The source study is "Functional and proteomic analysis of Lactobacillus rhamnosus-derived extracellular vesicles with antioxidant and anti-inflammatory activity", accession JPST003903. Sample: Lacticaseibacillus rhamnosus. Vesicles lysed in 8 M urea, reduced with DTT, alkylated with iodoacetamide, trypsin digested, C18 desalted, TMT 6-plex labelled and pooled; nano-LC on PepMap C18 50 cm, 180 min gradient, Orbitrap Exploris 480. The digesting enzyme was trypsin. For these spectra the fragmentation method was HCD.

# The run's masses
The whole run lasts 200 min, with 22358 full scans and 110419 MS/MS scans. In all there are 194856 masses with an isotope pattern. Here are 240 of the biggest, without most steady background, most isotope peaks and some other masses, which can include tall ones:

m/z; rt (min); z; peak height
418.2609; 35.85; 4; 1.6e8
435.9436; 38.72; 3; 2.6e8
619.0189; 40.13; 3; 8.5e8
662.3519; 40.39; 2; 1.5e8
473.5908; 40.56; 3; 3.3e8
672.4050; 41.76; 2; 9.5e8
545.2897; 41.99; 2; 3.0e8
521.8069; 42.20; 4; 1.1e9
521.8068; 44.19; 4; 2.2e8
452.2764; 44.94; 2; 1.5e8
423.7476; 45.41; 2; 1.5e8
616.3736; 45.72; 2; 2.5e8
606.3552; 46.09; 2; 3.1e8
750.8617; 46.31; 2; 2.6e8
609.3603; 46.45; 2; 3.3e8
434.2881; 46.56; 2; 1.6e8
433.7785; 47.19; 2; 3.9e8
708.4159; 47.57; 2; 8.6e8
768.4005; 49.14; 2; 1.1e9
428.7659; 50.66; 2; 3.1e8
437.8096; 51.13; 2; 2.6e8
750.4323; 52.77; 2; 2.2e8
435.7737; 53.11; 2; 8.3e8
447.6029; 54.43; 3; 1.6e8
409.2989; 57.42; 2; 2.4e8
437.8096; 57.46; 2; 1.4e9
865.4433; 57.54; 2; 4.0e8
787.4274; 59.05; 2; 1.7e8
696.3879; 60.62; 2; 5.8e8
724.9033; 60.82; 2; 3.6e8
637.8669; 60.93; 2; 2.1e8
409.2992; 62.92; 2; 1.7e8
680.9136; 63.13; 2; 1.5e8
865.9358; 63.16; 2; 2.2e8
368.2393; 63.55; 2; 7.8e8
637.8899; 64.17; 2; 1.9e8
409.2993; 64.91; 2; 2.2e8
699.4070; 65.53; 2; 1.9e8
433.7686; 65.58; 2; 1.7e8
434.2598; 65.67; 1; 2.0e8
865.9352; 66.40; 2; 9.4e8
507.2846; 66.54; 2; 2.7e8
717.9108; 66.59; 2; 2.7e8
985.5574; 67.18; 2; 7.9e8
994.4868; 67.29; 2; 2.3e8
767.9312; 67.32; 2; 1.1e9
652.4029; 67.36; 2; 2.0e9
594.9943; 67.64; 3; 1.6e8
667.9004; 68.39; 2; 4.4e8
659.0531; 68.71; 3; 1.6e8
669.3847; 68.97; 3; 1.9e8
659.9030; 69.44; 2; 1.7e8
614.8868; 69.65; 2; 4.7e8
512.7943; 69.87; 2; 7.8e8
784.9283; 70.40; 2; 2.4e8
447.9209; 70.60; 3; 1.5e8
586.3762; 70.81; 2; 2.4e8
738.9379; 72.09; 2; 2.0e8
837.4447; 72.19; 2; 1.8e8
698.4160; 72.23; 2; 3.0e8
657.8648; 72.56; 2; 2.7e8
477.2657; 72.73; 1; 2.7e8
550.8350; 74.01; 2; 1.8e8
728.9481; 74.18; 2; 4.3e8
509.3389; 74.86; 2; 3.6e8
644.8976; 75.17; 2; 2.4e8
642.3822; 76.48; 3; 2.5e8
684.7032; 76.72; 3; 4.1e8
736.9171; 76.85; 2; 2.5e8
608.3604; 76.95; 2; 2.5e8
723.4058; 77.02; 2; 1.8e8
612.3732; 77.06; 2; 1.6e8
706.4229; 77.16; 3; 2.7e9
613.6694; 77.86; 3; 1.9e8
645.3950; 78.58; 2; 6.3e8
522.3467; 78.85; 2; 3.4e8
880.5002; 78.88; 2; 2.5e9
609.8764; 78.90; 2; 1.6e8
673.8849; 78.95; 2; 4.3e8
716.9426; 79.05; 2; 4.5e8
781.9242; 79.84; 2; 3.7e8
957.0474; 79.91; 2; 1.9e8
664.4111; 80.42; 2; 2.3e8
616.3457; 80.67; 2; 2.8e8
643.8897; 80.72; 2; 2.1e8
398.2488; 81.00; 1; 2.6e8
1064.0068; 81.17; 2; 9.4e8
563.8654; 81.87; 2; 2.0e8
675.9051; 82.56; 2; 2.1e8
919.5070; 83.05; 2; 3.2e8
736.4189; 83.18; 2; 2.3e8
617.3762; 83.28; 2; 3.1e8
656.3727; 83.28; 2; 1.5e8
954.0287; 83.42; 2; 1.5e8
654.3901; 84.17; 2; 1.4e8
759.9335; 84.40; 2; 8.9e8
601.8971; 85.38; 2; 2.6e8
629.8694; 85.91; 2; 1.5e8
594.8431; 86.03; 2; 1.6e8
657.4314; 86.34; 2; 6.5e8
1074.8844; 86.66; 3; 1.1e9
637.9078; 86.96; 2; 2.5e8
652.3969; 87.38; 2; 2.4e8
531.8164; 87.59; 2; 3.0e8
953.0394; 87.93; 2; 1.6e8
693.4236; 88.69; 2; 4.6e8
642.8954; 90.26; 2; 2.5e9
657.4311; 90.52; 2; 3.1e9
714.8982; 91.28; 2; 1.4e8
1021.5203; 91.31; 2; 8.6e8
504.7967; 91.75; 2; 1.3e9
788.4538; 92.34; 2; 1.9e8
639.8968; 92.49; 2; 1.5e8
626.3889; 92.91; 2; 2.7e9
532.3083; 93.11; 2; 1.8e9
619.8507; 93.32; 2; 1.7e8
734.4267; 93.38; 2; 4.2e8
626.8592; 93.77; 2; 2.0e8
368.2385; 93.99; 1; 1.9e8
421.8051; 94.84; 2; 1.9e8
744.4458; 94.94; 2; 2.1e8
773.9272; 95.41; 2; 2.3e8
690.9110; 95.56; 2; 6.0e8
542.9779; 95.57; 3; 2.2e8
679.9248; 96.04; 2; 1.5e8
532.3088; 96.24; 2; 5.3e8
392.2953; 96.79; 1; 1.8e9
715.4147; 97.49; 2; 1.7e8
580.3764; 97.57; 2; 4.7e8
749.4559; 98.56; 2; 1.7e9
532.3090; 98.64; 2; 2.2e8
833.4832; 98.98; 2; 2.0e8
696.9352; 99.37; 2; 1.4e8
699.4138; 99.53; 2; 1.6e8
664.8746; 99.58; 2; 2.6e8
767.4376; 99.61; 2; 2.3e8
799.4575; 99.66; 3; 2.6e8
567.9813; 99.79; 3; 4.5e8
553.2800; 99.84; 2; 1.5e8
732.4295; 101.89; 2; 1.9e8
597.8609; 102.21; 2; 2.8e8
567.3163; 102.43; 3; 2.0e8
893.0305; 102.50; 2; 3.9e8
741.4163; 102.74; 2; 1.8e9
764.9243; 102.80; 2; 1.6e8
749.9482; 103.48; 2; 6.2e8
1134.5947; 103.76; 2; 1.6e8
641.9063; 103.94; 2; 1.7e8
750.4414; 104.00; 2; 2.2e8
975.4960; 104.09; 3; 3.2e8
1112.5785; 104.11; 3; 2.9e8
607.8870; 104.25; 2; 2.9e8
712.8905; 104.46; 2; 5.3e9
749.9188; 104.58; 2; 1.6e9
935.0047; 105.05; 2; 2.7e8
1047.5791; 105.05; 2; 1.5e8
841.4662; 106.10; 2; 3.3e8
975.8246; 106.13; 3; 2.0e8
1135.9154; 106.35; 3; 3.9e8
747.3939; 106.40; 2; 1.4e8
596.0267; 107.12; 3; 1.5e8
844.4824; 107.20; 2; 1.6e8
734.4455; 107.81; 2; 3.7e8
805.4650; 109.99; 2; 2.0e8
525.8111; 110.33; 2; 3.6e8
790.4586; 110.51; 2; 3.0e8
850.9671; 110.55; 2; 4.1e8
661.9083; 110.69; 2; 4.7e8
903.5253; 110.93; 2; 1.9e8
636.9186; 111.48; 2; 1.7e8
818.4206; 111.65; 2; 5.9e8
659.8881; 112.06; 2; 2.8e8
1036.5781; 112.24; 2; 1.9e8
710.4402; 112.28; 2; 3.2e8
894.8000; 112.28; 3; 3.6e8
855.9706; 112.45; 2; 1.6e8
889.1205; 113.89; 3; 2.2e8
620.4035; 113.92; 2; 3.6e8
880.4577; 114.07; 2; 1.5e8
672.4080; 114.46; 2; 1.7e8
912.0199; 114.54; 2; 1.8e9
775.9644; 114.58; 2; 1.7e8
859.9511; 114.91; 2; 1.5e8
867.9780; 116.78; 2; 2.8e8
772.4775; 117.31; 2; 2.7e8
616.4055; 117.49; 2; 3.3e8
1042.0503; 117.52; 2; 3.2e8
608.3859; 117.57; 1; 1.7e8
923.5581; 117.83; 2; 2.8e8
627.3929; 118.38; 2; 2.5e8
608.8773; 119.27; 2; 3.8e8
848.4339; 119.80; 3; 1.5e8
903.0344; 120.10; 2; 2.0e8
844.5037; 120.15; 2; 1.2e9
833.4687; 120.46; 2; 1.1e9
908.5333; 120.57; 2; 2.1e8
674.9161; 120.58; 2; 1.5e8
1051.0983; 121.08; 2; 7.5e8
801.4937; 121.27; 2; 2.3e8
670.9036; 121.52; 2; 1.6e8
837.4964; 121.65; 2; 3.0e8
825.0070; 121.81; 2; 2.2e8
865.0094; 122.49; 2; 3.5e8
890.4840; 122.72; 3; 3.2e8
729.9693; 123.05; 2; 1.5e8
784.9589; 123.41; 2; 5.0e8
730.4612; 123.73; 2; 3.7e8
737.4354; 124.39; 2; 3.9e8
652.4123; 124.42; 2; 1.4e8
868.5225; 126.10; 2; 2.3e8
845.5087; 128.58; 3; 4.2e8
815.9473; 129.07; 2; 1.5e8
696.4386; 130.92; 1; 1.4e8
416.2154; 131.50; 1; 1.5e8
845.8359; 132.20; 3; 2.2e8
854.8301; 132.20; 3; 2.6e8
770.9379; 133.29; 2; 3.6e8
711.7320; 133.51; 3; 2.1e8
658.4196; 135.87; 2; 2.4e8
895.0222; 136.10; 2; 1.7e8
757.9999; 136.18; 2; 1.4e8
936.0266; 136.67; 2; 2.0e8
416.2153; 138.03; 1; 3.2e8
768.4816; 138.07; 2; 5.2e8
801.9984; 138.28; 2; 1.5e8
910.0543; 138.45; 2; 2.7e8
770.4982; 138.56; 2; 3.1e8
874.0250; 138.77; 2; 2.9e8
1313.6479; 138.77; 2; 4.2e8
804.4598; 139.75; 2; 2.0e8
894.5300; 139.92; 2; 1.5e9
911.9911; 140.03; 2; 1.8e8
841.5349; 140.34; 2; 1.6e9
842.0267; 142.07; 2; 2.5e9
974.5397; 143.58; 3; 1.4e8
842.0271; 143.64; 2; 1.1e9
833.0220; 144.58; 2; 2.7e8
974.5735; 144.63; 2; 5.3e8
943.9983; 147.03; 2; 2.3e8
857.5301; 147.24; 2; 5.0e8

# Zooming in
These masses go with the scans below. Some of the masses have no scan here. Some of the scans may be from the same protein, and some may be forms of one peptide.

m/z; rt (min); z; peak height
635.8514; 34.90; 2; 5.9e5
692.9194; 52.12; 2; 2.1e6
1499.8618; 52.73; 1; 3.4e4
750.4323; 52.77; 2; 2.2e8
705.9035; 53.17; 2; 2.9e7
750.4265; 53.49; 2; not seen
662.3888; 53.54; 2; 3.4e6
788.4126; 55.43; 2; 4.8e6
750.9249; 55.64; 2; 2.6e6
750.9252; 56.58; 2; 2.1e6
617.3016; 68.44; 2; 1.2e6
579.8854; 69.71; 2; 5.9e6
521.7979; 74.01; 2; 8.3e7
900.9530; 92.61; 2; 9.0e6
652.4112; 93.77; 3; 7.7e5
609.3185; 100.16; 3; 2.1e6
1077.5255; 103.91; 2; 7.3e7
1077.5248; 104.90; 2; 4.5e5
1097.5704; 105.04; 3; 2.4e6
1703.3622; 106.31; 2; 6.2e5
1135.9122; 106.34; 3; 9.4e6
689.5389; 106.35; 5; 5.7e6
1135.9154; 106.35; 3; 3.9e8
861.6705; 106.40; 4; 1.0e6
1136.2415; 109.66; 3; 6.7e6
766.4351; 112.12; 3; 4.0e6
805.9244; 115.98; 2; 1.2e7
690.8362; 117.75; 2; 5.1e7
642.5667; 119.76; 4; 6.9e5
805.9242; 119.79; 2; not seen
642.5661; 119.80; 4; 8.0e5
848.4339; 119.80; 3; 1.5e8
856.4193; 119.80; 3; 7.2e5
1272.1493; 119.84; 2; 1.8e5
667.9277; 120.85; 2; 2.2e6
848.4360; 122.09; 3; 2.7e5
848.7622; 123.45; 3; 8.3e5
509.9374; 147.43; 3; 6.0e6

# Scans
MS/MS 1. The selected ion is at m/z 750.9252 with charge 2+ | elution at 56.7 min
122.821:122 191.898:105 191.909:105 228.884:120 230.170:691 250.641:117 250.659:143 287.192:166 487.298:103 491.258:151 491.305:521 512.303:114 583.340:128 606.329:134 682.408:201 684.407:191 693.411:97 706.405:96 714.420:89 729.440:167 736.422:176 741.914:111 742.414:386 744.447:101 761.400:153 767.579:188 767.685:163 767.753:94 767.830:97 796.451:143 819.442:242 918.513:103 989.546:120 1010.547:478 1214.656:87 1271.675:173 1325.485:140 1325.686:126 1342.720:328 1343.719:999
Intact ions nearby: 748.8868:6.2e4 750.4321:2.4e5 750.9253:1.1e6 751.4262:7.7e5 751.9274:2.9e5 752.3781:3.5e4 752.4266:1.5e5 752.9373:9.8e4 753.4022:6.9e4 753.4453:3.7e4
Ions assigned:
mz,ion
491.305,y2 +K[TMT6plex]D
606.329,y3 +N[Deamidated]
819.442,y5 +NV
918.513,y6 +V
989.546,y7 +A
1214.656,y9 +PQ
287.192,b1 +[TMT6plex]-G
512.303,b3 +PQ
583.340,b4 +A
682.408,b5 +V
796.451,b6 +N
1010.547,b8 +VN[Deamidated]
684.407,b9^2 +K[TMT6plex]
741.914,p-H2O^2
742.414,p-NH3^2
230.170,intact tag
Ranked matches:
1. [TMT6plex]-GPQAVNVN[Deamidated]K[TMT6plex]D: very high

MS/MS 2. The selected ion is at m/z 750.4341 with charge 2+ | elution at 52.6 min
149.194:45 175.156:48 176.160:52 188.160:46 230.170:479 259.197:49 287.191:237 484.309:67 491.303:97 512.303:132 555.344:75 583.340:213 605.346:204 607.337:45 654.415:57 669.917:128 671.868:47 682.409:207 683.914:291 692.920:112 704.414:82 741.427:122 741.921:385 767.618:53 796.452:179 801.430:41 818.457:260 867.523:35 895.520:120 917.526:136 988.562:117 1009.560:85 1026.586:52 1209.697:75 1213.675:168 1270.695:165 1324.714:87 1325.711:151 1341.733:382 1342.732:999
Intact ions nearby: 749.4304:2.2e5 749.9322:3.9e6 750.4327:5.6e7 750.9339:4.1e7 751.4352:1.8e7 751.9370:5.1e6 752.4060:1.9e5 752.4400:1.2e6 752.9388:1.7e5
Against scan 1, the neutral mass is about 0.98 Da lighter. The peaks in common include that scan's b1, b3, b4, b5, b6 and y2. Moved by the same mass, divided by the ion's charge: scan 1's b8 to 1009.560, b9^2 to 683.914, y3 to 605.346, y5 to 818.457, y6 to 917.526.
Ions assigned:
mz,ion
491.303,y2 +K[TMT6plex]D
605.346,y3 +N
704.414,y4 +V
818.457,y5 +N
917.526,y6 +V
988.562,y7 +A
1213.675,y9 +PQ
607.337,y9^2
287.191,b1 +[TMT6plex]-G
512.303,b3 +PQ
583.340,b4 +A
682.409,b5 +V
796.452,b6 +N
895.520,b7 +V
1009.560,b8 +N
683.914,b9^2 +K[TMT6plex]
801.430,y5-NH3
259.197,a1
484.309,a3
555.344,a4
654.415,a5
867.523,a7
741.427,p-H2O^2
741.921,p-NH3^2
230.170,intact tag
Ranked matches:
1. [TMT6plex]-GPQAVNVNK[TMT6plex]D: very high

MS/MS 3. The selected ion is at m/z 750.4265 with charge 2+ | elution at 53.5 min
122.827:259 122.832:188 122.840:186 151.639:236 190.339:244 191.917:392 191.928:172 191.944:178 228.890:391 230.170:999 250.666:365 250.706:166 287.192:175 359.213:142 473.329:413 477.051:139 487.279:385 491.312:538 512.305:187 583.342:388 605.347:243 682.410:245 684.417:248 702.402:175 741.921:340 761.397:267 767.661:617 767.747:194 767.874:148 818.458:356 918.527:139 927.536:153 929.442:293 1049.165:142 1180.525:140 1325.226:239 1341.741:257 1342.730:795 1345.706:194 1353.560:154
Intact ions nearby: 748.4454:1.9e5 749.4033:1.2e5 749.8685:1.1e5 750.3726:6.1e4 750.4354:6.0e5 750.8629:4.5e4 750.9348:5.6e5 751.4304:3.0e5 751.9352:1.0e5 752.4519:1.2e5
The same precursor as scan 2. The peaks in common include scan 2's b1, b3, b4, b5, y3 and y5.
Ions assigned:
mz,ion
605.347,y3 +NK[TMT6plex]D
818.458,y5 +NV
287.192,b1 +[TMT6plex]-G
512.305,b3 +PQ
583.342,b4 +A
682.410,b5 +V
741.921,p-NH3^2
230.170,intact tag
Ranked matches:
1. [TMT6plex]-GPQAVNVNK[TMT6plex]D: high

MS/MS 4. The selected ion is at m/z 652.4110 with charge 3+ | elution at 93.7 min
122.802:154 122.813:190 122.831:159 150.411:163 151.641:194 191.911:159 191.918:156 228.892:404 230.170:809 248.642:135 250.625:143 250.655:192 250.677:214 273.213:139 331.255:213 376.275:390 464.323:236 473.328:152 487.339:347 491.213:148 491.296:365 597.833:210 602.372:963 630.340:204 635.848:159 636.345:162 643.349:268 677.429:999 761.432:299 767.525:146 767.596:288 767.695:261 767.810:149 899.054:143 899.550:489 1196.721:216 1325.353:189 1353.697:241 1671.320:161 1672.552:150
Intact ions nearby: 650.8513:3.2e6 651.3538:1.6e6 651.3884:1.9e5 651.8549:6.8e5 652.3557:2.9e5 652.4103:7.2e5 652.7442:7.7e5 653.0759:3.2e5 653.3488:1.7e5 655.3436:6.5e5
Ions assigned:
mz,ion
376.275,y1 +K[TMT6plex]
602.372,y3 +PE
464.323,b5^2
677.429,b9^2
273.213,a1
230.170,intact tag
Ranked matches:
1. [TMT6plex]-ALGVK[TMT6plex]PTIDPEK[TMT6plex]: high

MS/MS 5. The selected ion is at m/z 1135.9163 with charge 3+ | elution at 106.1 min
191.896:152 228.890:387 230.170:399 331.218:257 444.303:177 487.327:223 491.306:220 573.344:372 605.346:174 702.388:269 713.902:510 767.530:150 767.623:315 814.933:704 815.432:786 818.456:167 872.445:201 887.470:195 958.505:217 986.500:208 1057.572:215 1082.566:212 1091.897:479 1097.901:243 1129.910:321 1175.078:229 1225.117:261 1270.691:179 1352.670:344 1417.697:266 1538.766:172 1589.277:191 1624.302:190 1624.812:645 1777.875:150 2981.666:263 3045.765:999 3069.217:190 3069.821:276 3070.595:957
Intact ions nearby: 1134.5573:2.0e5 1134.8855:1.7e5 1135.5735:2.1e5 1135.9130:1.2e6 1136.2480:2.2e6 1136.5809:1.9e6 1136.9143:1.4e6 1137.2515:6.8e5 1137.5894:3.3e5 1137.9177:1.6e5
Relative to scan 2, this peptide measures about 1905.87 Da heavier. Shared peaks include that scan's y2, y3 and y5.
Ions assigned:
mz,ion
491.306,y2 +K[TMT6plex]D
605.346,y3 +N
818.456,y5 +NV
1270.691,y10
713.902,y11^2 +R
814.933,y13^2 +SD
872.445,y14^2 +D
986.500,y16^2 +VE
1175.078,y19^2 +TFE
1352.670,y23^2
331.218,b1 +[TMT6plex]-T
444.303,b2 +L
573.344,b3 +E
702.388,b4 +E
887.470,b6 +GQ
958.505,b7 +A
1057.572,b8 +V
1777.875,b14
1417.697,b11-NH3
1129.910,p-H2O^3
230.170,intact tag
815.432,y13^2 isotope
Ranked matches:
1. [TMT6plex]-TLEEGQAVTFEVEDSDRGPQAVNVNK[TMT6plex]D: very high

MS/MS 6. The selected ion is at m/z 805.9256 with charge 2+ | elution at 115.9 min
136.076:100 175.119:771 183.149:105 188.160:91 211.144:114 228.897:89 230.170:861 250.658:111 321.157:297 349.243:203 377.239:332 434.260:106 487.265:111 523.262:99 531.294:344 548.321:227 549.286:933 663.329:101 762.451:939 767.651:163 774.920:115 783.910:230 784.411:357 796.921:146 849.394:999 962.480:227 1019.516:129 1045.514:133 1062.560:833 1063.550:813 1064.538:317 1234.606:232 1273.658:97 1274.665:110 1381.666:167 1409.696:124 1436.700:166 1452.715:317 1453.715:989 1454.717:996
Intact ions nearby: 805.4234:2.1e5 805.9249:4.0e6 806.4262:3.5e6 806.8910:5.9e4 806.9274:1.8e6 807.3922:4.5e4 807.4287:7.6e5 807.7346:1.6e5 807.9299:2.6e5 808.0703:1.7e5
Ions assigned:
mz,ion
175.119,y1 +R
548.321,y4 +PLY
762.451,y6 +LT
1062.560,y10
1234.606,y12 +GD
377.239,b1 +[TMT6plex]-F
434.260,b2 +G
549.286,b3 +D
663.329,b5 +GG
849.394,b7 +AD
962.480,b8 +L
1273.658,b11 +TPL
321.157,y2-NH3
531.294,y4-NH3
1045.514,b9-H2O
349.243,a1
796.921,p-H2O^2
183.149,int PL-CO
211.144,int PL
136.076,immonium Y
230.170,intact tag
1274.665,b11 isotope
Ranked matches:
1. [TMT6plex]-FGDGGADLTPLYR: very high

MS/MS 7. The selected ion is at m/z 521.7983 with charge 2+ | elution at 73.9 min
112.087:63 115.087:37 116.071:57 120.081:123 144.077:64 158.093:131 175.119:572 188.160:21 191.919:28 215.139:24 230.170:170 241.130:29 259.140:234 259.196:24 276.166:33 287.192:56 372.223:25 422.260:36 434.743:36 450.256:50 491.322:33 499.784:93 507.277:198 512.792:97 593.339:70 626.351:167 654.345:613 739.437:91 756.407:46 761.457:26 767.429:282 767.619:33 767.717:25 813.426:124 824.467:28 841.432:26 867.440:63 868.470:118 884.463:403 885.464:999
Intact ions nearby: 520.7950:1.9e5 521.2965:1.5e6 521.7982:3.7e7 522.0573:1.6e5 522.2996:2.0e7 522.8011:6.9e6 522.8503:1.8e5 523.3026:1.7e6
Ions assigned:
mz,ion
175.119,y1 +R
276.166,y2 +T
593.339,y5 +GFI
756.407,y6 +Y
287.192,b1 +[TMT6plex]-G
450.256,b2 +Y
507.277,b3 +G
654.345,b4 +F
767.429,b5 +I
868.470,b6 +T
158.093,y1-NH3
259.140,y2-NH3
372.223,y3-NH3
259.196,a1
422.260,a2
626.351,a4
739.437,a5
512.792,p-H2O^2
215.139,int IT
112.087,immonium R-NH3
120.081,immonium F
230.170,intact tag
Ranked matches:
1. [TMT6plex]-GYGFITR: very high

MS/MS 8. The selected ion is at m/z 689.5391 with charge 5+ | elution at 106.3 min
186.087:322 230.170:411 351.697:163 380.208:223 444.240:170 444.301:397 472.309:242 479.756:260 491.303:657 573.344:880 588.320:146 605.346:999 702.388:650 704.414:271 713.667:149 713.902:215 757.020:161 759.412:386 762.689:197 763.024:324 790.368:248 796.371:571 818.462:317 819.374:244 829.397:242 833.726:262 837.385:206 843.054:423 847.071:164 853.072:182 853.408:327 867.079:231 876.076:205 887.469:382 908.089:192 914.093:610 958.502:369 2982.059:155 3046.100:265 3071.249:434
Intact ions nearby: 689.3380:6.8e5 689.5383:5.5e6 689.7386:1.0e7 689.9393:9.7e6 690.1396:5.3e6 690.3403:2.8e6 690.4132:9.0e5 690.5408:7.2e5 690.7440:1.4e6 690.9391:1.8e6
Against scan 5, this peptide measures about 37.93 Da heavier. Recurring here: scan 5's b3, b4, b6, b7, y2, y3, y5 and y11^2.
Ions assigned:
mz,ion
491.303,y2 +K[TMT6plex]D
605.346,y3 +N
704.414,y4 +V
818.462,y5 +N
713.902,y11^2
713.667,y17^3
762.689,y18^3 +F
796.371,y19^3 +T
829.397,y20^3 +V
853.072,y21^3 +A
444.301,b2 +[TMT6plex]-TL
573.344,b3 +E
702.388,b4 +E
759.412,b5 +G
887.469,b6 +Q
958.502,b7 +A
588.320,y3-NH3
186.087,int GQ
472.309,int NK[TMT6plex]
230.170,intact tag
763.024,y18^3 isotope
853.408,y21^3 isotope
Ranked matches:
1. [TMT6plex]-TLEEGQAVTFEVEDSDRGPQAVNVNK[TMT6plex]D and a calcium ion in place of two protons (+37.947 Da), position not fixed by the fragments: high

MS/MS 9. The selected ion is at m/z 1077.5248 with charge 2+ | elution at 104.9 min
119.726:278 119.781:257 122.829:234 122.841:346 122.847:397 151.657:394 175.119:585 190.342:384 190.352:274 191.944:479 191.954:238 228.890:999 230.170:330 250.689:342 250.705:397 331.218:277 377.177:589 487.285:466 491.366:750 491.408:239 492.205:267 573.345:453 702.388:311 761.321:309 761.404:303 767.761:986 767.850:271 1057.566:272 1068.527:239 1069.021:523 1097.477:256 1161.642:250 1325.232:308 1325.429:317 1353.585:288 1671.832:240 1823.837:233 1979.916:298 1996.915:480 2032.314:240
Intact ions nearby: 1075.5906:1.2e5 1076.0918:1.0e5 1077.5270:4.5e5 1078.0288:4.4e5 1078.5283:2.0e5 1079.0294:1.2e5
Against scan 5, the neutral mass is about 1251.69 Da lighter. The peaks in common include scan 5's b1, b3, b4 and b8.
Ions assigned:
mz,ion
175.119,y1 +R
377.177,y3 +SD
492.205,y4 +D
1097.477,y9
1823.837,y16
331.218,b1 +[TMT6plex]-T
573.345,b3 +LE
702.388,b4 +E
1057.566,b8
1979.916,b16
1068.527,p-H2O^2
1069.021,p-NH3^2
230.170,intact tag
Ranked matches:
1. [TMT6plex]-TLEEGQAVTFEVEDSDR: high

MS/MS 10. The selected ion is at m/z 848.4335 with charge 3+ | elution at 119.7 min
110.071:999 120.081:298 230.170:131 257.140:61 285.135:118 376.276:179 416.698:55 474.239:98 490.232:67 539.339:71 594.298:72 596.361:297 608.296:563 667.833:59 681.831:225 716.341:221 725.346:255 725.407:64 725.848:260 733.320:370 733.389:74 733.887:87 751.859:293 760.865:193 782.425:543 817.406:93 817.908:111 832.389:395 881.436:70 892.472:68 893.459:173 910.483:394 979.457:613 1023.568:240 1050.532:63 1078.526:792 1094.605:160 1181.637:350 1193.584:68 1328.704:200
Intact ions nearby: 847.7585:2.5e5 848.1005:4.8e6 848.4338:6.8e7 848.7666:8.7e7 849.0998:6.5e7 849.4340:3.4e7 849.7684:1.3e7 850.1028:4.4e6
Ions assigned:
mz,ion
376.276,y1 +K[TMT6plex]
539.339,y2 +Y
596.361,y3 +G
725.407,y4 +E
782.425,y5 +G
910.483,y6 +Q
1023.568,y7 +I
1094.605,y8 +A
1181.637,y9 +S
1328.704,y10 +F
733.389,y11^2 +H
474.239,b2 +[TMT6plex]-ED
733.320,b5 +GSD
832.389,b6 +V
979.457,b7 +F
1078.526,b8 +V
608.296,b9^2 +H
681.831,b10^2 +F
725.346,b11^2 +S
760.865,b12^2 +A
817.406,b13^2 +I
881.436,b14^2 +Q
892.472,y6-H2O
893.459,y6-NH3
716.341,b11-H2O^2
751.859,b12-H2O^2
1050.532,a8
257.140,int HF-CO
285.135,int HF
110.071,immonium H
120.081,immonium F
230.170,intact tag
725.848,b11^2 isotope
733.887,y11^2 isotope
817.908,b13^2 isotope
Ranked matches:
1. [TMT6plex]-EDGSDVFVHFSAIQGEGYK[TMT6plex]: very high

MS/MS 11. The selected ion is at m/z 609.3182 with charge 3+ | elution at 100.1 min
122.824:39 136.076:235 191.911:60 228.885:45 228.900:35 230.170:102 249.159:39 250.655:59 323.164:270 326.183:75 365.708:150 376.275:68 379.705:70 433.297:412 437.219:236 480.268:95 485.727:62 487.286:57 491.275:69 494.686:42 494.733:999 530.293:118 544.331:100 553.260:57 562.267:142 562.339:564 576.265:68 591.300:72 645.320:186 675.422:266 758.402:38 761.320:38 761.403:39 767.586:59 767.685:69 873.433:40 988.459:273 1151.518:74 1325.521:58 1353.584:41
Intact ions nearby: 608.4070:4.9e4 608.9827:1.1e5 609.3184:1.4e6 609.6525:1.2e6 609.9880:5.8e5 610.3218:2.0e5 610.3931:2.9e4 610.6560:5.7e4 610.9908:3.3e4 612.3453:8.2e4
Ions assigned:
mz,ion
376.275,y1 +K[TMT6plex]
433.297,y2 +G
562.339,y3 +E
675.422,y4 +L
530.293,b2 +[TMT6plex]-YH
645.320,b3 +D
323.164,b3^2
758.402,b4 +I
379.705,b4^2
873.433,b5 +D
437.219,b5^2
988.459,b6 +D
494.733,b6^2
1151.518,b7 +Y
576.265,b7^2
544.331,y3-H2O
485.727,b6-H2O^2
136.076,immonium Y
230.170,intact tag
Ranked matches:
1. [TMT6plex]-YHDIDDYLEGK[TMT6plex]: very high

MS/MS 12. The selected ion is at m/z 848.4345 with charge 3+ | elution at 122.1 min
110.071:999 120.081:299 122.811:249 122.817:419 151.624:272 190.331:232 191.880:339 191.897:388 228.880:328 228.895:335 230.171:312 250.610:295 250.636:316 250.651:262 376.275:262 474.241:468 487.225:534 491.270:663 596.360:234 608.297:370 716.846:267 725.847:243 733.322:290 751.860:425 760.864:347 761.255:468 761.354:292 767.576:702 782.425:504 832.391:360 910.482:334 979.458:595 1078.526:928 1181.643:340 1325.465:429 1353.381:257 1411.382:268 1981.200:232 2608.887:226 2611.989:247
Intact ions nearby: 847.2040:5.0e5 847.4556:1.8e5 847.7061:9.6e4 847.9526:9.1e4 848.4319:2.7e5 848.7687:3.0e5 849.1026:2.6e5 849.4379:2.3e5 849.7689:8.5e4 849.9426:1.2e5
Same precursor as scan 10, but 2 min later. Recurring here: scan 10's b8, b9^2, b12^2, y1, y3, y5, y6 and y9.
Ions assigned:
mz,ion
376.275,y1 +K[TMT6plex]
596.360,y3 +GY
782.425,y5 +GE
910.482,y6 +Q
1181.643,y9 +SAI
474.241,b2 +[TMT6plex]-ED
733.322,b5 +GSD
832.391,b6 +V
979.458,b7 +F
1078.526,b8 +V
608.297,b9^2 +H
760.864,b12^2 +FSA
751.860,b12-H2O^2
110.071,immonium H
120.081,immonium F
230.171,intact tag
Ranked matches:
1. [TMT6plex]-EDGSDVFVHFSAIQGEGYK[TMT6plex]: very high

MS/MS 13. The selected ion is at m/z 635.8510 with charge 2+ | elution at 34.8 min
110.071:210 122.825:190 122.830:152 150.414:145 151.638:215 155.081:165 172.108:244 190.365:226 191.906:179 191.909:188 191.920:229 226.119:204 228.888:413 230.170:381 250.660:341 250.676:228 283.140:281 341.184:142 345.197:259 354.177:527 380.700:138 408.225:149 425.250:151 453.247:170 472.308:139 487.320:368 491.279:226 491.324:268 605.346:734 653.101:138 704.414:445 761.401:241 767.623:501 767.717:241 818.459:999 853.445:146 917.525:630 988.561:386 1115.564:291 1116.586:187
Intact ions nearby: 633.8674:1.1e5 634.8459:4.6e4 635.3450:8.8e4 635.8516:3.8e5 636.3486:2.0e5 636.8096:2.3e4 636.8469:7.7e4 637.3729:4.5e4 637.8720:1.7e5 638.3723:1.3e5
Compared with scan 3, this peptide measures about 229.15 Da lighter. The peaks in common include that scan's y3 and y5. Moved by the same mass: scan 3's b5 to 453.247.
Ions assigned:
mz,ion
605.346,y3 +NK[TMT6plex]D
704.414,y4 +V
818.459,y5 +N
917.525,y6 +V
988.561,y7 +A
155.081,b2 +GP
283.140,b3 +Q
354.177,b4 +A
453.247,b5 +V
425.250,a5
230.170,intact tag
Ranked matches:
1. GPQAVNVNK[TMT6plex]D: very high

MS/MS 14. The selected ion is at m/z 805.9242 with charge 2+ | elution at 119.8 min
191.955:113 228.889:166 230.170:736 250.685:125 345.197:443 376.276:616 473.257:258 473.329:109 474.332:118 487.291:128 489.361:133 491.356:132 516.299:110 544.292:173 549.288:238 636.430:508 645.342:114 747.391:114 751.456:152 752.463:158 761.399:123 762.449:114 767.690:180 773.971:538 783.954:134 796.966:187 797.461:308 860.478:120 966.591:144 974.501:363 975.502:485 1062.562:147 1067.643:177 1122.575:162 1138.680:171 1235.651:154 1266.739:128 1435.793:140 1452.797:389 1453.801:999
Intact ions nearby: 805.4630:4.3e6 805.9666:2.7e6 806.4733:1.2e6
Same precursor as scan 6, but 4 min later. Recurring here: scan 6's b3, y6 and y10.
Ions assigned:
mz,ion
762.449,y6
1062.562,y10
549.288,b3 +[TMT6plex]-FGD
230.170,intact tag
Ranked matches:
1. [TMT6plex]-FGDGGADLTPLYR: low

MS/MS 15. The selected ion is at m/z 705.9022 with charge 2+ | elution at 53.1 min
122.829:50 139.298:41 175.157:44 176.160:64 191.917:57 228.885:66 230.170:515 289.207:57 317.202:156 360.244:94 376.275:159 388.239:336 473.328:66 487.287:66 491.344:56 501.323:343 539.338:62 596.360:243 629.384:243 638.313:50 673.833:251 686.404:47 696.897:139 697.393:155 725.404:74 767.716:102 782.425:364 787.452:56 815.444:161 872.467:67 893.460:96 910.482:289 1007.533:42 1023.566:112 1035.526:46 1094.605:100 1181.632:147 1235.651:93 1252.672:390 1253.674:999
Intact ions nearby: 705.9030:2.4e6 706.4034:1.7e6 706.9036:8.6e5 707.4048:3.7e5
Against scan 10, the neutral mass is about 1132.49 Da lighter. Recurring here: scan 10's y1, y2, y3, y4, y5, y6, y7 and y8.
Ions assigned:
mz,ion
376.275,y1 +K[TMT6plex]
539.338,y2 +Y
596.360,y3 +G
725.404,y4 +E
782.425,y5 +G
910.482,y6 +Q
1023.566,y7 +I
1094.605,y8 +A
317.202,b1 +[TMT6plex]-S
388.239,b2 +A
501.323,b3 +I
629.384,b4 +Q
686.404,b5 +G
815.444,b6 +E
872.467,b7 +G
1035.526,b8 +Y
893.460,y6-NH3
289.207,a1
360.244,a2
473.328,a3
787.452,a6
1007.533,a8
696.897,p-H2O^2
697.393,p-NH3^2
230.170,intact tag
Ranked matches:
1. [TMT6plex]-SAIQGEGYK[TMT6plex]: very high

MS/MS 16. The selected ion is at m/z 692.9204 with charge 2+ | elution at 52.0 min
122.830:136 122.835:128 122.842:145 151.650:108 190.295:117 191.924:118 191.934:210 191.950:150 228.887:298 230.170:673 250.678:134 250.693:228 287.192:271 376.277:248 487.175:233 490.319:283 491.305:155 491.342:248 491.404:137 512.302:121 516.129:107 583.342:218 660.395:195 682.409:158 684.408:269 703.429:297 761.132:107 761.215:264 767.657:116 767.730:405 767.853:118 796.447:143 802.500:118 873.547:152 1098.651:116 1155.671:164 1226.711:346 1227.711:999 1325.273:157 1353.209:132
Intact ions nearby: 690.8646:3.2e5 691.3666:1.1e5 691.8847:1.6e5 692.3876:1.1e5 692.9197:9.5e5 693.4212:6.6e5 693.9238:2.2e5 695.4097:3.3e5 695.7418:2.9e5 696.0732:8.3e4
Against scan 3, the neutral mass is about 115.01 Da lighter. The peaks in common include that scan's b1, b3, b4 and b5. Moved by the same mass: scan 3's y5 to 703.429 (y4 here).
Ions assigned:
mz,ion
376.277,y1 +K[TMT6plex]
490.319,y2 +N
703.429,y4 +NV
802.500,y5 +V
1098.651,y8 +PQA
287.192,b1 +[TMT6plex]-G
512.302,b3 +PQ
583.342,b4 +A
682.409,b5 +V
796.447,b6 +N
684.408,p-NH3^2
230.170,intact tag
Ranked matches:
1. [TMT6plex]-GPQAVNVNK[TMT6plex]: very high

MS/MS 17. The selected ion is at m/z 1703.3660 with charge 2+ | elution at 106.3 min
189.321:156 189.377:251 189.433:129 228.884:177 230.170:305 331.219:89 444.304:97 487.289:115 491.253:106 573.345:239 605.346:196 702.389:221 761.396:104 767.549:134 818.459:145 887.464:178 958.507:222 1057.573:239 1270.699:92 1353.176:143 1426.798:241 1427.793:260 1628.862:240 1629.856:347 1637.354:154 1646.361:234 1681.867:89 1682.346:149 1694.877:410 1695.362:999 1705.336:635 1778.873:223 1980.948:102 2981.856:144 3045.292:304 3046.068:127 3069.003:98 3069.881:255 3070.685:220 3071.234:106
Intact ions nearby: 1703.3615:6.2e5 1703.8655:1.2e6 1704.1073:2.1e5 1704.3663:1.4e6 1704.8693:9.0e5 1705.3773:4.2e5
Same neutral mass as scan 5, at another charge and at about the same time. Recurring here: that scan's b3, b4, b6, b7, b8, y3, y5 and y10.
Ions assigned:
mz,ion
605.346,y3 +NK[TMT6plex]D
818.459,y5 +NV
1270.699,y10
1426.798,y11 +R
1628.862,y13 +SD
331.219,b1 +[TMT6plex]-T
444.304,b2 +L
573.345,b3 +E
702.389,b4 +E
887.464,b6 +GQ
958.507,b7 +A
1057.573,b8 +V
230.170,intact tag
1427.793,y11 isotope
1629.856,y13 isotope
Ranked matches:
1. [TMT6plex]-TLEEGQAVTFEVEDSDRGPQAVNVNK[TMT6plex]D: high

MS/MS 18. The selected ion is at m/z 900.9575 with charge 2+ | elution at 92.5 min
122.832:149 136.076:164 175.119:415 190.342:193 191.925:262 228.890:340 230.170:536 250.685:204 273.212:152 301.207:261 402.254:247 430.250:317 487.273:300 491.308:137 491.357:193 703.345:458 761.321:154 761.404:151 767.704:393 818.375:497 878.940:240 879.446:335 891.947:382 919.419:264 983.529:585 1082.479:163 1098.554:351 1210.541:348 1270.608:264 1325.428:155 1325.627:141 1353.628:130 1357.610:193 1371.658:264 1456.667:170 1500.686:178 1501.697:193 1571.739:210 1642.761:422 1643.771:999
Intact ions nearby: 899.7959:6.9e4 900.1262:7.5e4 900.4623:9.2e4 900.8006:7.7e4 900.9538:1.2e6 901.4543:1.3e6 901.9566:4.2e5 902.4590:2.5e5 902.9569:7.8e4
Ions assigned:
mz,ion
175.119,y1 +R
983.529,y8
1098.554,y9 +D
1270.608,y11 +GD
1371.658,y12 +T
1500.686,y13 +E
301.207,b1 +[TMT6plex]-A
430.250,b2 +E
703.345,b5 +TGD
818.375,b6 +D
919.419,b7 +T
1082.479,b8 +Y
1210.541,b9 +Q
1357.610,b10 +F
1456.667,b11 +V
273.212,a1
402.254,a2
891.947,p-H2O^2
136.076,immonium Y
230.170,intact tag
1501.697,y13 isotope
Ranked matches:
1. [TMT6plex]-AETGDDTYQFVAVR: very high

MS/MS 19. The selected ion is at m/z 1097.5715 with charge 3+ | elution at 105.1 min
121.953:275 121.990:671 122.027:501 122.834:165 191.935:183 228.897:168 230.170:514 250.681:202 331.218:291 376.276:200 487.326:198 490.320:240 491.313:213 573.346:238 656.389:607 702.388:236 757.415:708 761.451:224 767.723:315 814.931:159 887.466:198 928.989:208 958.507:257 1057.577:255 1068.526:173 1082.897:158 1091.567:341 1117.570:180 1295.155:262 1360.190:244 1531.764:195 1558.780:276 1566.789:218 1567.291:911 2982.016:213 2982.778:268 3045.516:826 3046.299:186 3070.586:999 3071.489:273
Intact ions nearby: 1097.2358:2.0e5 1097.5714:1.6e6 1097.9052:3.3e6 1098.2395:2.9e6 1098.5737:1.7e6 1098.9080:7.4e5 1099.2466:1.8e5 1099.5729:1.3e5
Compared with scan 17, the neutral mass is about 115.02 Da lighter. Shared peaks include that scan's b1, b3, b4, b6, b7 and b8. Moved by the same mass: that scan's y3 to 490.320 (y2 here).
Ions assigned:
mz,ion
376.276,y1 +K[TMT6plex]
490.320,y2 +N
656.389,y10^2
757.415,y12^2 +SD
814.931,y13^2 +D
928.989,y15^2 +VE
1117.570,y18^2 +TFE
1295.155,y22^2
331.218,b1 +[TMT6plex]-T
573.346,b3 +LE
702.388,b4 +E
887.466,b6 +GQ
958.507,b7 +A
1057.577,b8 +V
1068.526,b17^2
1091.567,p-H2O^3
230.170,intact tag
Ranked matches:
1. [TMT6plex]-TLEEGQAVTFEVEDSDRGPQAVNVNK[TMT6plex]: very high

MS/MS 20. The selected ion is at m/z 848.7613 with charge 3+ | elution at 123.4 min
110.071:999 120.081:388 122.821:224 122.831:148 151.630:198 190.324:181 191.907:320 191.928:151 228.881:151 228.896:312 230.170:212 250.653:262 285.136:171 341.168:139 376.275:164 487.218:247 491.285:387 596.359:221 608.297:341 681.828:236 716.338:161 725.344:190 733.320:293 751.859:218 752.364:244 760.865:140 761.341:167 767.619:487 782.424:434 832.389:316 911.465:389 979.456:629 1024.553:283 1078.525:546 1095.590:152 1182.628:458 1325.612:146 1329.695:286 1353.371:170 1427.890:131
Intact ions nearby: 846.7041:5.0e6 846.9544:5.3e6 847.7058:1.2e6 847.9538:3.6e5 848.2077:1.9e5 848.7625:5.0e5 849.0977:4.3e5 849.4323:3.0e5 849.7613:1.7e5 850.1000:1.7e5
Against scan 12, the neutral mass is about 0.98 Da heavier. Recurring here: scan 12's b6, b7, b8, b9^2, b12^2, y1, y3 and y5. Shifted by that mass: scan 12's y6 to 911.465, y9 to 1182.628.
Ions assigned:
mz,ion
376.275,y1 +K[TMT6plex]
596.359,y3 +GY
782.424,y5 +GE
911.465,y6 +Q[Deamidated]
1024.553,y7 +I
1095.590,y8 +A
1182.628,y9 +S
1329.695,y10 +F
733.320,b5
832.389,b6 +V
979.456,b7 +F
1078.525,b8 +V
608.297,b9^2 +H
681.828,b10^2 +F
725.344,b11^2 +S
760.865,b12^2 +A
716.338,b11-H2O^2
751.859,b12-H2O^2
285.136,int HF
110.071,immonium H
120.081,immonium F
230.170,intact tag
752.364,b12-H2O^2 isotope
Ranked matches:
1. [TMT6plex]-EDGSDVFVHFSAIQ[Deamidated]GEGYK[TMT6plex]: very high

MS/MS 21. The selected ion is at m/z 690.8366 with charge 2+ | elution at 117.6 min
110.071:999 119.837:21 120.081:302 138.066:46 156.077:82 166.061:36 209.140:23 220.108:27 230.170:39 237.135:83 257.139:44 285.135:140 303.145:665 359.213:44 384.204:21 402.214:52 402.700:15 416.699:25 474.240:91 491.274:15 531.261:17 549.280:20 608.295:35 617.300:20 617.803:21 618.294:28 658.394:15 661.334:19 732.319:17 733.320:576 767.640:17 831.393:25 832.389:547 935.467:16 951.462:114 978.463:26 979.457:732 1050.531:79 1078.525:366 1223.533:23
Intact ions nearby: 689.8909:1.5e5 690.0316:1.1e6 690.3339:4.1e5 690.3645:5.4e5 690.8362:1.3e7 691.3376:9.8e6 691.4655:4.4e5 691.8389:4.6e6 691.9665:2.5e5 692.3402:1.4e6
Against scan 10, the neutral mass is about 1162.62 Da lighter. The peaks in common include scan 10's b2, b5, b6, b7, b8 and b9^2.
Ions assigned:
mz,ion
303.145,y2 +HF
402.214,y3 +V
549.280,y4 +F
359.213,b1 +[TMT6plex]-E
474.240,b2 +D
531.261,b3 +G
618.294,b4 +S
733.320,b5 +D
832.389,b6 +V
979.457,b7 +F
1078.525,b8 +V
608.295,b9^2 +H
285.135,y2-H2O
384.204,y3-H2O
416.699,y7-H2O^2
951.462,a7
1050.531,a8
209.140,int VH-CO
237.135,int VH
110.071,immonium H
120.081,immonium F
230.170,intact tag
Ranked matches:
1. [TMT6plex]-EDGSDVFVHF: very high

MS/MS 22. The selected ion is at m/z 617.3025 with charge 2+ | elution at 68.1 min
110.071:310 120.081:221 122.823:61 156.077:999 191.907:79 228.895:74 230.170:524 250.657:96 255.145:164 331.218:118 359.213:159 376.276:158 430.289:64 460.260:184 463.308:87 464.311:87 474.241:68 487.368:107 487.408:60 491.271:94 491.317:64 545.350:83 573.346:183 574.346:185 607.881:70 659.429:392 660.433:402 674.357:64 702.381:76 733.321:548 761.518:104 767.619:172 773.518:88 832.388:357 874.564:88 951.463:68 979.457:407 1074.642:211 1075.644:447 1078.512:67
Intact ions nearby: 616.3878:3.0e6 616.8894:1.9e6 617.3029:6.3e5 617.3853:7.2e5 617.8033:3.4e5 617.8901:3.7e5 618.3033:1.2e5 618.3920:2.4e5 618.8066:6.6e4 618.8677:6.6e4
Compared with scan 21, the neutral mass is about 147.07 Da lighter. The peaks in common include that scan's b1, b2, b5, b6 and b7. Shifted by that mass: that scan's y2 to 156.077 (y1 here), y3 to 255.145 (y2 here).
Ions assigned:
mz,ion
156.077,y1 +H
255.145,y2 +V
359.213,b1 +[TMT6plex]-E
474.241,b2 +D
733.321,b5 +GSD
832.388,b6 +V
979.457,b7 +F
331.218,a1
951.463,a7
110.071,immonium H
120.081,immonium F
230.170,intact tag
Ranked matches:
1. [TMT6plex]-EDGSDVFVH: very high

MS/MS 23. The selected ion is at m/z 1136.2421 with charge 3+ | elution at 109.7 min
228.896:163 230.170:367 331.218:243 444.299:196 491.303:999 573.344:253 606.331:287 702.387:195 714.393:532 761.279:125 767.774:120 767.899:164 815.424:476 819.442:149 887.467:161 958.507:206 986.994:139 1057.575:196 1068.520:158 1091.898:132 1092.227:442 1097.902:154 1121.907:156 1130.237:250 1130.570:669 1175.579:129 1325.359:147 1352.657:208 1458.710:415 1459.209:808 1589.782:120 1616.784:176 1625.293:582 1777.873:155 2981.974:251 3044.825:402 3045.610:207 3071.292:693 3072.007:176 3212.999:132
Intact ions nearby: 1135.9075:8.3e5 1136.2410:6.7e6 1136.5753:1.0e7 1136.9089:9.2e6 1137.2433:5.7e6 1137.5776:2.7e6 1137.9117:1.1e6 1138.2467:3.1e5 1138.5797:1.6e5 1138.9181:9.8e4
Relative to scan 5, this peptide measures about 0.98 Da heavier. Shared peaks include that scan's b2, b3, b4, b6, b7, b8, b14 and y2. Shifted by that mass, divided by the ion's charge: that scan's y3 to 606.331, y5 to 819.442, y11^2 to 714.393, y13^2 to 815.424, y16^2 to 986.994.
Ions assigned:
mz,ion
491.303,y2 +K[TMT6plex]D
606.331,y3 +N[Deamidated]
819.442,y5 +NV
714.393,y11^2
815.424,y13^2 +SD
986.994,y16^2 +VED
1175.579,y19^2 +TFE
331.218,b1 +[TMT6plex]-T
444.299,b2 +L
573.344,b3 +E
702.387,b4 +E
887.467,b6 +GQ
958.507,b7 +A
1057.575,b8 +V
1777.873,b14
1068.520,b17^2 +SDR
1458.710,b25^2
1130.237,p-H2O^3
1130.570,p-NH3^3
230.170,intact tag
1459.209,b25^2 isotope
Ranked matches:
1. [TMT6plex]-TLEEGQAVTFEVEDSDRGPQAVNVN[Deamidated]K[TMT6plex]D: very high

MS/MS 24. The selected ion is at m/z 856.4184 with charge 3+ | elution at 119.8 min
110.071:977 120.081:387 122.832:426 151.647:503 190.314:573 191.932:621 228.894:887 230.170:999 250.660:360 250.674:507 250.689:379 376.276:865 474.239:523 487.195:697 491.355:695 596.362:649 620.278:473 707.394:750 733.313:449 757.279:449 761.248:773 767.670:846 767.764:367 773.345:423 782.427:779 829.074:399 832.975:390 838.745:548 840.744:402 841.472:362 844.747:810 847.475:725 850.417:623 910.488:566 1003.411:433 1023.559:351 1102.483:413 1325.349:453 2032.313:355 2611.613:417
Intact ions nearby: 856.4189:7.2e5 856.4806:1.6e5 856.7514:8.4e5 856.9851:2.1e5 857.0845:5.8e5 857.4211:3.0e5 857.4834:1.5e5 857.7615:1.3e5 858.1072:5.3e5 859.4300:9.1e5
Relative to scan 12, this peptide measures about 23.95 Da heavier. The peaks in common include scan 12's b2, y1, y3, y5 and y6. Shifted by that mass, divided by the ion's charge: that scan's b5 to 757.279, b7 to 1003.411, b8 to 1102.483, b9^2 to 620.278.
Ions assigned:
mz,ion
376.276,y1 +K[TMT6plex]
596.362,y3 +GY
782.427,y5 +GE
910.488,y6 +Q
1023.559,y7 +I
474.239,b2 +[TMT6plex]-ED
757.279,b5 +GSD[Cation:Al]
1003.411,b7 +VF
1102.483,b8 +V
620.278,b9^2 +H
707.394,y4-H2O
850.417,p-H2O^3
110.071,immonium H
120.081,immonium F
230.170,intact tag
Ranked matches:
1. [TMT6plex]-EDGSDVFVHFSAIQGEGYK[TMT6plex] + an aluminium ion in place of three protons (+23.958 Da) (site open): high

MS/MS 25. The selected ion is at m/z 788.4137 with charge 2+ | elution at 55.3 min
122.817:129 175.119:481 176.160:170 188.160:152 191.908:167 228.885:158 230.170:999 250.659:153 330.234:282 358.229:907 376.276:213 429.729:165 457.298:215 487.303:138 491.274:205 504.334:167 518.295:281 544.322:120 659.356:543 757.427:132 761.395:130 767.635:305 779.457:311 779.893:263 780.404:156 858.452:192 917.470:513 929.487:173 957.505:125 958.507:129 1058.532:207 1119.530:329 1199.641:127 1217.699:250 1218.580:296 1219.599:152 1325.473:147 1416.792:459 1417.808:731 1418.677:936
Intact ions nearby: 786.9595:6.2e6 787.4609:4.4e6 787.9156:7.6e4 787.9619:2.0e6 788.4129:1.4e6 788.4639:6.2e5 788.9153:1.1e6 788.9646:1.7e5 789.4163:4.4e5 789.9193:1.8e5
Ions assigned:
mz,ion
175.119,y1 +R
518.295,y4 +TIE
917.470,y8
1119.530,y10 +SD
358.229,b1 +[TMT6plex]-Q
457.298,b2 +V
659.356,b4 +SD
858.452,b6 +QA
929.487,b7 +A
1058.532,b8 +E
330.234,a1
779.893,p-NH3^2
230.170,intact tag
Ranked matches:
1. [TMT6plex]-QVSDQAAETIER: very high

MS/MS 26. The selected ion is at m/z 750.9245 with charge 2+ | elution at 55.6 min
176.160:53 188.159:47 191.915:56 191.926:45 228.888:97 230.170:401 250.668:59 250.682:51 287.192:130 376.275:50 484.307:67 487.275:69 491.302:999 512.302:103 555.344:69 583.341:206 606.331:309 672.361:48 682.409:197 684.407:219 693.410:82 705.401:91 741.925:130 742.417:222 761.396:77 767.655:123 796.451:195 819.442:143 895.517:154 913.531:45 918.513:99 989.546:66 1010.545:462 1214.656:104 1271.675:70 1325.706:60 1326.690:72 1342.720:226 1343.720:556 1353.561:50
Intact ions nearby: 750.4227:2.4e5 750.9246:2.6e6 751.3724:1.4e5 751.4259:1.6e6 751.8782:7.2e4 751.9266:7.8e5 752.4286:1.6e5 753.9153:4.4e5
Same precursor as scan 1. Shared peaks include scan 1's b8, b9^2, y2, y3, y5, y6, y7 and y9.
Ions assigned:
mz,ion
491.302,y2 +K[TMT6plex]D
606.331,y3 +N[Deamidated]
705.401,y4 +V
819.442,y5 +N
918.513,y6 +V
989.546,y7 +A
1214.656,y9 +PQ
287.192,b1 +[TMT6plex]-G
512.302,b3 +PQ
583.341,b4 +A
682.409,b5 +V
796.451,b6 +N
895.517,b7 +V
1010.545,b8 +N[Deamidated]
684.407,b9^2 +K[TMT6plex]
484.307,a3
555.344,a4
741.925,p-H2O^2
742.417,p-NH3^2
230.170,intact tag
Ranked matches:
1. [TMT6plex]-GPQAVNVN[Deamidated]K[TMT6plex]D: very high

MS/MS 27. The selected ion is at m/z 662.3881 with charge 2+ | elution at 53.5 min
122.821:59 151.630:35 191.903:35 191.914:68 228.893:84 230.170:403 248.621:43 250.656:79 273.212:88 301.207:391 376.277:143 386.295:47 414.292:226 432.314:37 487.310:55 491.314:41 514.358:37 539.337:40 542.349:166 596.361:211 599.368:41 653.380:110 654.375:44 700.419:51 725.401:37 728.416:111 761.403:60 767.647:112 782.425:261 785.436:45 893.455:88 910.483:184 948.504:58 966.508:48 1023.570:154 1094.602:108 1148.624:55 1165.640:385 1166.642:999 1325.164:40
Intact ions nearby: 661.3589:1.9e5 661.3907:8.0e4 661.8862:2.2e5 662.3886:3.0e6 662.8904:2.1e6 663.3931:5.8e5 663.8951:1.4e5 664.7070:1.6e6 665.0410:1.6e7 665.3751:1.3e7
Relative to scan 15, this peptide measures about 87.03 Da lighter. The peaks in common include that scan's y1, y2, y3, y4, y5, y6 and y7. Moved by the same mass: that scan's b2 to 301.207 (b1 here), b3 to 414.292 (b2 here), b4 to 542.349 (b3 here), b5 to 599.368 (b4 here), b6 to 728.416 (b5 here).
Ions assigned:
mz,ion
376.277,y1 +K[TMT6plex]
539.337,y2 +Y
596.361,y3 +G
725.401,y4 +E
782.425,y5 +G
910.483,y6 +Q
1023.570,y7 +I
301.207,b1 +[TMT6plex]-A
414.292,b2 +I
542.349,b3 +Q
599.368,b4 +G
728.416,b5 +E
785.436,b6 +G
948.504,b7 +Y
893.455,y6-NH3
273.212,a1
386.295,a2
514.358,a3
700.419,a5
653.380,p-H2O^2
230.170,intact tag
Ranked matches:
1. [TMT6plex]-AIQGEGYK[TMT6plex]: very high

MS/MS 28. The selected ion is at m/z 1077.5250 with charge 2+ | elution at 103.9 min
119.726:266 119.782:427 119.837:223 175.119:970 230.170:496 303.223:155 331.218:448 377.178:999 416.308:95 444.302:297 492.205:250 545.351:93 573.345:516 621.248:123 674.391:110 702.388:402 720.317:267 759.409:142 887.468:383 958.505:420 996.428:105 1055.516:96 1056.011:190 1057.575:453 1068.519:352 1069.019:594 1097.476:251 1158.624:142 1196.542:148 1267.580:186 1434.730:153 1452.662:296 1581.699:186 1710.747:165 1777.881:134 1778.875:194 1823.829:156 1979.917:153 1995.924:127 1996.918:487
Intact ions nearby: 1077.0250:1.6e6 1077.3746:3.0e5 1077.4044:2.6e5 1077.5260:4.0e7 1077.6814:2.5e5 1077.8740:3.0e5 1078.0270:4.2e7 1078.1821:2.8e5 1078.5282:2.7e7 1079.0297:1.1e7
The same precursor as scan 9. The peaks in common include that scan's b4, b8, b16, y1, y3, y4, y9 and y16.
Ions assigned:
mz,ion
175.119,y1 +R
377.178,y3 +SD
492.205,y4 +D
621.248,y5 +E
720.317,y6 +V
996.428,y8 +FE
1097.476,y9 +T
1196.542,y10 +V
1267.580,y11 +A
1452.662,y13 +GQ
1581.699,y14 +E
1710.747,y15 +E
1823.829,y16 +L
331.218,b1 +[TMT6plex]-T
444.302,b2 +L
573.345,b3 +E
702.388,b4 +E
759.409,b5 +G
887.468,b6 +Q
958.505,b7 +A
1057.575,b8 +V
1158.624,b9 +T
1434.730,b11 +FE
1777.881,b14 +VED
1979.917,b16 +SD
303.223,a1
416.308,a2
545.351,a3
674.391,a4
1068.519,p-H2O^2
1069.019,p-NH3^2
230.170,intact tag
1778.875,b14 isotope
Ranked matches:
1. [TMT6plex]-TLEEGQAVTFEVEDSDR: very high

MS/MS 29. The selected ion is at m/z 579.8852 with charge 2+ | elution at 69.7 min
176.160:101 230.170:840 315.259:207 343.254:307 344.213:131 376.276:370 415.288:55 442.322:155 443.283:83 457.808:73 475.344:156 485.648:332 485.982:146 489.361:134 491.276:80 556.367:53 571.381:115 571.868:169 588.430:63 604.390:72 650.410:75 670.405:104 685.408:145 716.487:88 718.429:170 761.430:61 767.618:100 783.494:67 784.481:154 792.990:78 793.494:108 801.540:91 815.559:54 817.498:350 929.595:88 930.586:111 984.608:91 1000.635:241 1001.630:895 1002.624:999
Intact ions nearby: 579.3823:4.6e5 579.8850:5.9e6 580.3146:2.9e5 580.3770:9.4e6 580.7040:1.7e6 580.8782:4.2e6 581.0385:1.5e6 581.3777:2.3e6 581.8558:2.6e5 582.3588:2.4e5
Ions assigned:
mz,ion
376.276,y1 +K[TMT6plex]
489.361,y2 +I
716.487,y4 +NI
443.283,b3 +[TMT6plex]-AAA
670.405,b5 +NI
783.494,b6 +I
415.288,a3
230.170,intact tag
Ranked matches:
1. [TMT6plex]-AAANIIK[TMT6plex]: low

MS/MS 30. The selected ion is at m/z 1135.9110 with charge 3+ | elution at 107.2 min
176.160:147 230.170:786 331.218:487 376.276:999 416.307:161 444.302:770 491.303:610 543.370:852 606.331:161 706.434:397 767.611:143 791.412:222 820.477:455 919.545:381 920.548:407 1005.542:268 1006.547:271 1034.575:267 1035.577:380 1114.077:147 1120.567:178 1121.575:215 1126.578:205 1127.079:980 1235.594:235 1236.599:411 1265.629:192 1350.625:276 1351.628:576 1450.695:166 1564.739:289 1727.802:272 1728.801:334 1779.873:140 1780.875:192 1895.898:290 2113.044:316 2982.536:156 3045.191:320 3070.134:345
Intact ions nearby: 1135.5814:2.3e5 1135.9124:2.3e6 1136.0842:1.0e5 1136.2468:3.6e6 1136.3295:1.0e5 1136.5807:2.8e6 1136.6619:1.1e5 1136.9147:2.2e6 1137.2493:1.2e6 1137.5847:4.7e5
The same precursor as scan 5. Recurring here: scan 5's b1, b2 and y2.
Ions assigned:
mz,ion
491.303,y2 +K[TMT6plex]D
331.218,b1 +[TMT6plex]-T
444.302,b2 +L
1236.599,b21-NH3^2
416.307,a2
230.170,intact tag
Ranked matches:
1. [TMT6plex]-TLEEGQAVTFEVEDSDRGPQAVNVNK[TMT6plex]D: low
Further peaks fit a co-eluting peptide: [TMT6plex]-TIVYNVNDDTLNADDK[TMT6plex], 2+, precursor 1134.58. Ions: y1 376.276, b3 543.370, y3 606.331, b4 706.434, y5 791.412, b5 820.477, b6 919.545, y7 1005.542, y8 1120.567, y9 1235.594

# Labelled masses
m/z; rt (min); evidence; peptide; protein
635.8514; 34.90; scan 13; GPQAVNVNK[TMT6plex]D; Cold-shock protein (A0A0D6U4B7)
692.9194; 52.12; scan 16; [TMT6plex]-GPQAVNVNK[TMT6plex]; Cold-shock protein (A0A0D6U4B7)
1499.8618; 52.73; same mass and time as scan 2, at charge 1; [TMT6plex]-GPQAVNVNK[TMT6plex]D; Cold-shock protein (A0A0D6U4B7)
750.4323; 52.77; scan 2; [TMT6plex]-GPQAVNVNK[TMT6plex]D; Cold-shock protein (A0A0D6U4B7)
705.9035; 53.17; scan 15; [TMT6plex]-SAIQGEGYK[TMT6plex]; Cold-shock protein (A0A0D6U4B7)
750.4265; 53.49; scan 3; [TMT6plex]-GPQAVNVNK[TMT6plex]D; Cold-shock protein (A0A0D6U4B7)
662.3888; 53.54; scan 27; [TMT6plex]-AIQGEGYK[TMT6plex]; Cold-shock protein (A0A0D6U4B7)
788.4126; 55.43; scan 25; [TMT6plex]-QVSDQAAETIER; nadE
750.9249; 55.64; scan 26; [TMT6plex]-GPQAVNVN[Deamidated]K[TMT6plex]D; Cold-shock protein (A0A0D6U4B7)
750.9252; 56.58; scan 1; [TMT6plex]-GPQAVNVN[Deamidated]K[TMT6plex]D; Cold-shock protein (A0A0D6U4B7)
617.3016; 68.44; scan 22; [TMT6plex]-EDGSDVFVH; Cold-shock protein (A0A0D6U4B7)
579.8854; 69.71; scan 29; [TMT6plex]-AAANIIK[TMT6plex] (uncertain); Glycoside hydrolase family 3 C-terminal domain-containing protein (A0A853J3W4), if the peptide is right
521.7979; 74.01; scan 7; [TMT6plex]-GYGFITR; Cold-shock protein (A0A0D6U4B7)
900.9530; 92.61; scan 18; [TMT6plex]-AETGDDTYQFVAVR; nadE
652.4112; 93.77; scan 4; [TMT6plex]-ALGVK[TMT6plex]PTIDPEK[TMT6plex]; nadE
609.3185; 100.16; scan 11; [TMT6plex]-YHDIDDYLEGK[TMT6plex]; nadE
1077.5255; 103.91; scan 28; [TMT6plex]-TLEEGQAVTFEVEDSDR; Cold-shock protein (A0A0D6U4B7)
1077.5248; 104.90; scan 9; [TMT6plex]-TLEEGQAVTFEVEDSDR; Cold-shock protein (A0A0D6U4B7)
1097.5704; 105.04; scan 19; [TMT6plex]-TLEEGQAVTFEVEDSDRGPQAVNVNK[TMT6plex]; Cold-shock protein (A0A0D6U4B7)
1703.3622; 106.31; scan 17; [TMT6plex]-TLEEGQAVTFEVEDSDRGPQAVNVNK[TMT6plex]D; Cold-shock protein (A0A0D6U4B7)
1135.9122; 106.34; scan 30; [TMT6plex]-TLEEGQAVTFEVEDSDRGPQAVNVNK[TMT6plex]D (uncertain); Cold-shock protein (A0A0D6U4B7), if the peptide is right
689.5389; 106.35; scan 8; [TMT6plex]-TLEEGQAVTFEVEDSDRGPQAVNVNK[TMT6plex]D, carrying a calcium ion in place of two protons (+37.947 Da) at an undetermined site; Cold-shock protein (A0A0D6U4B7)
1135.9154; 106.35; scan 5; [TMT6plex]-TLEEGQAVTFEVEDSDRGPQAVNVNK[TMT6plex]D; Cold-shock protein (A0A0D6U4B7)
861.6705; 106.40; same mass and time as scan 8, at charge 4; [TMT6plex]-TLEEGQAVTFEVEDSDRGPQAVNVNK[TMT6plex]D and a calcium ion in place of two protons (+37.947 Da), position not fixed by the fragments; Cold-shock protein (A0A0D6U4B7)
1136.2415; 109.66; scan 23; [TMT6plex]-TLEEGQAVTFEVEDSDRGPQAVNVN[Deamidated]K[TMT6plex]D; Cold-shock protein (A0A0D6U4B7)
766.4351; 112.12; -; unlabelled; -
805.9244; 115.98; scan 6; [TMT6plex]-FGDGGADLTPLYR; nadE
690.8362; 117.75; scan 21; [TMT6plex]-EDGSDVFVHF; Cold-shock protein (A0A0D6U4B7)
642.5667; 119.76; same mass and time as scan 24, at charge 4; [TMT6plex]-EDGSDVFVHFSAIQGEGYK[TMT6plex] with an aluminium ion in place of three protons (+23.958 Da) (unlocalised); Cold-shock protein (A0A0D6U4B7)
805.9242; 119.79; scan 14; [TMT6plex]-FGDGGADLTPLYR (uncertain); nadE, if the peptide is right
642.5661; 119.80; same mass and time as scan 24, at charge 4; [TMT6plex]-EDGSDVFVHFSAIQGEGYK[TMT6plex], carrying an aluminium ion in place of three protons (+23.958 Da) at an undetermined site; Cold-shock protein (A0A0D6U4B7)
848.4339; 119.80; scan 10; [TMT6plex]-EDGSDVFVHFSAIQGEGYK[TMT6plex]; Cold-shock protein (A0A0D6U4B7)
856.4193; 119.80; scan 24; [TMT6plex]-EDGSDVFVHFSAIQGEGYK[TMT6plex] + an aluminium ion in place of three protons (+23.958 Da) (site open); Cold-shock protein (A0A0D6U4B7)
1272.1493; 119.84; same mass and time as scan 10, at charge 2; [TMT6plex]-EDGSDVFVHFSAIQGEGYK[TMT6plex]; Cold-shock protein (A0A0D6U4B7)
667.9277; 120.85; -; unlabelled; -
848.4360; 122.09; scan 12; [TMT6plex]-EDGSDVFVHFSAIQGEGYK[TMT6plex]; Cold-shock protein (A0A0D6U4B7)
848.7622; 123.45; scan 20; [TMT6plex]-EDGSDVFVHFSAIQ[Deamidated]GEGYK[TMT6plex]; Cold-shock protein (A0A0D6U4B7)
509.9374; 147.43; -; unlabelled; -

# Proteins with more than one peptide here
- Scans 1, 2, 3, 5, 7, 8, 9, 10, 12, 13, 15, 16, 17, 19, 20, 21, 22, 23, 24, 26, 27 and 28: 11 peptides of Cold-shock protein (BWR10_05255, A0A0D6U4B7). These scans cover residues 14-66 of its 66 residues. Scan 30 may belong here too.
- Scans 4, 6, 11, 18 and 25: 5 peptides of NH(3)-dependent NAD(+) synthetase (nadE, A0AB74IB39). These scans cover residues 11-22, 70-83, 175-187 and 232-254 of its 275 residues. Scan 14 may belong here too.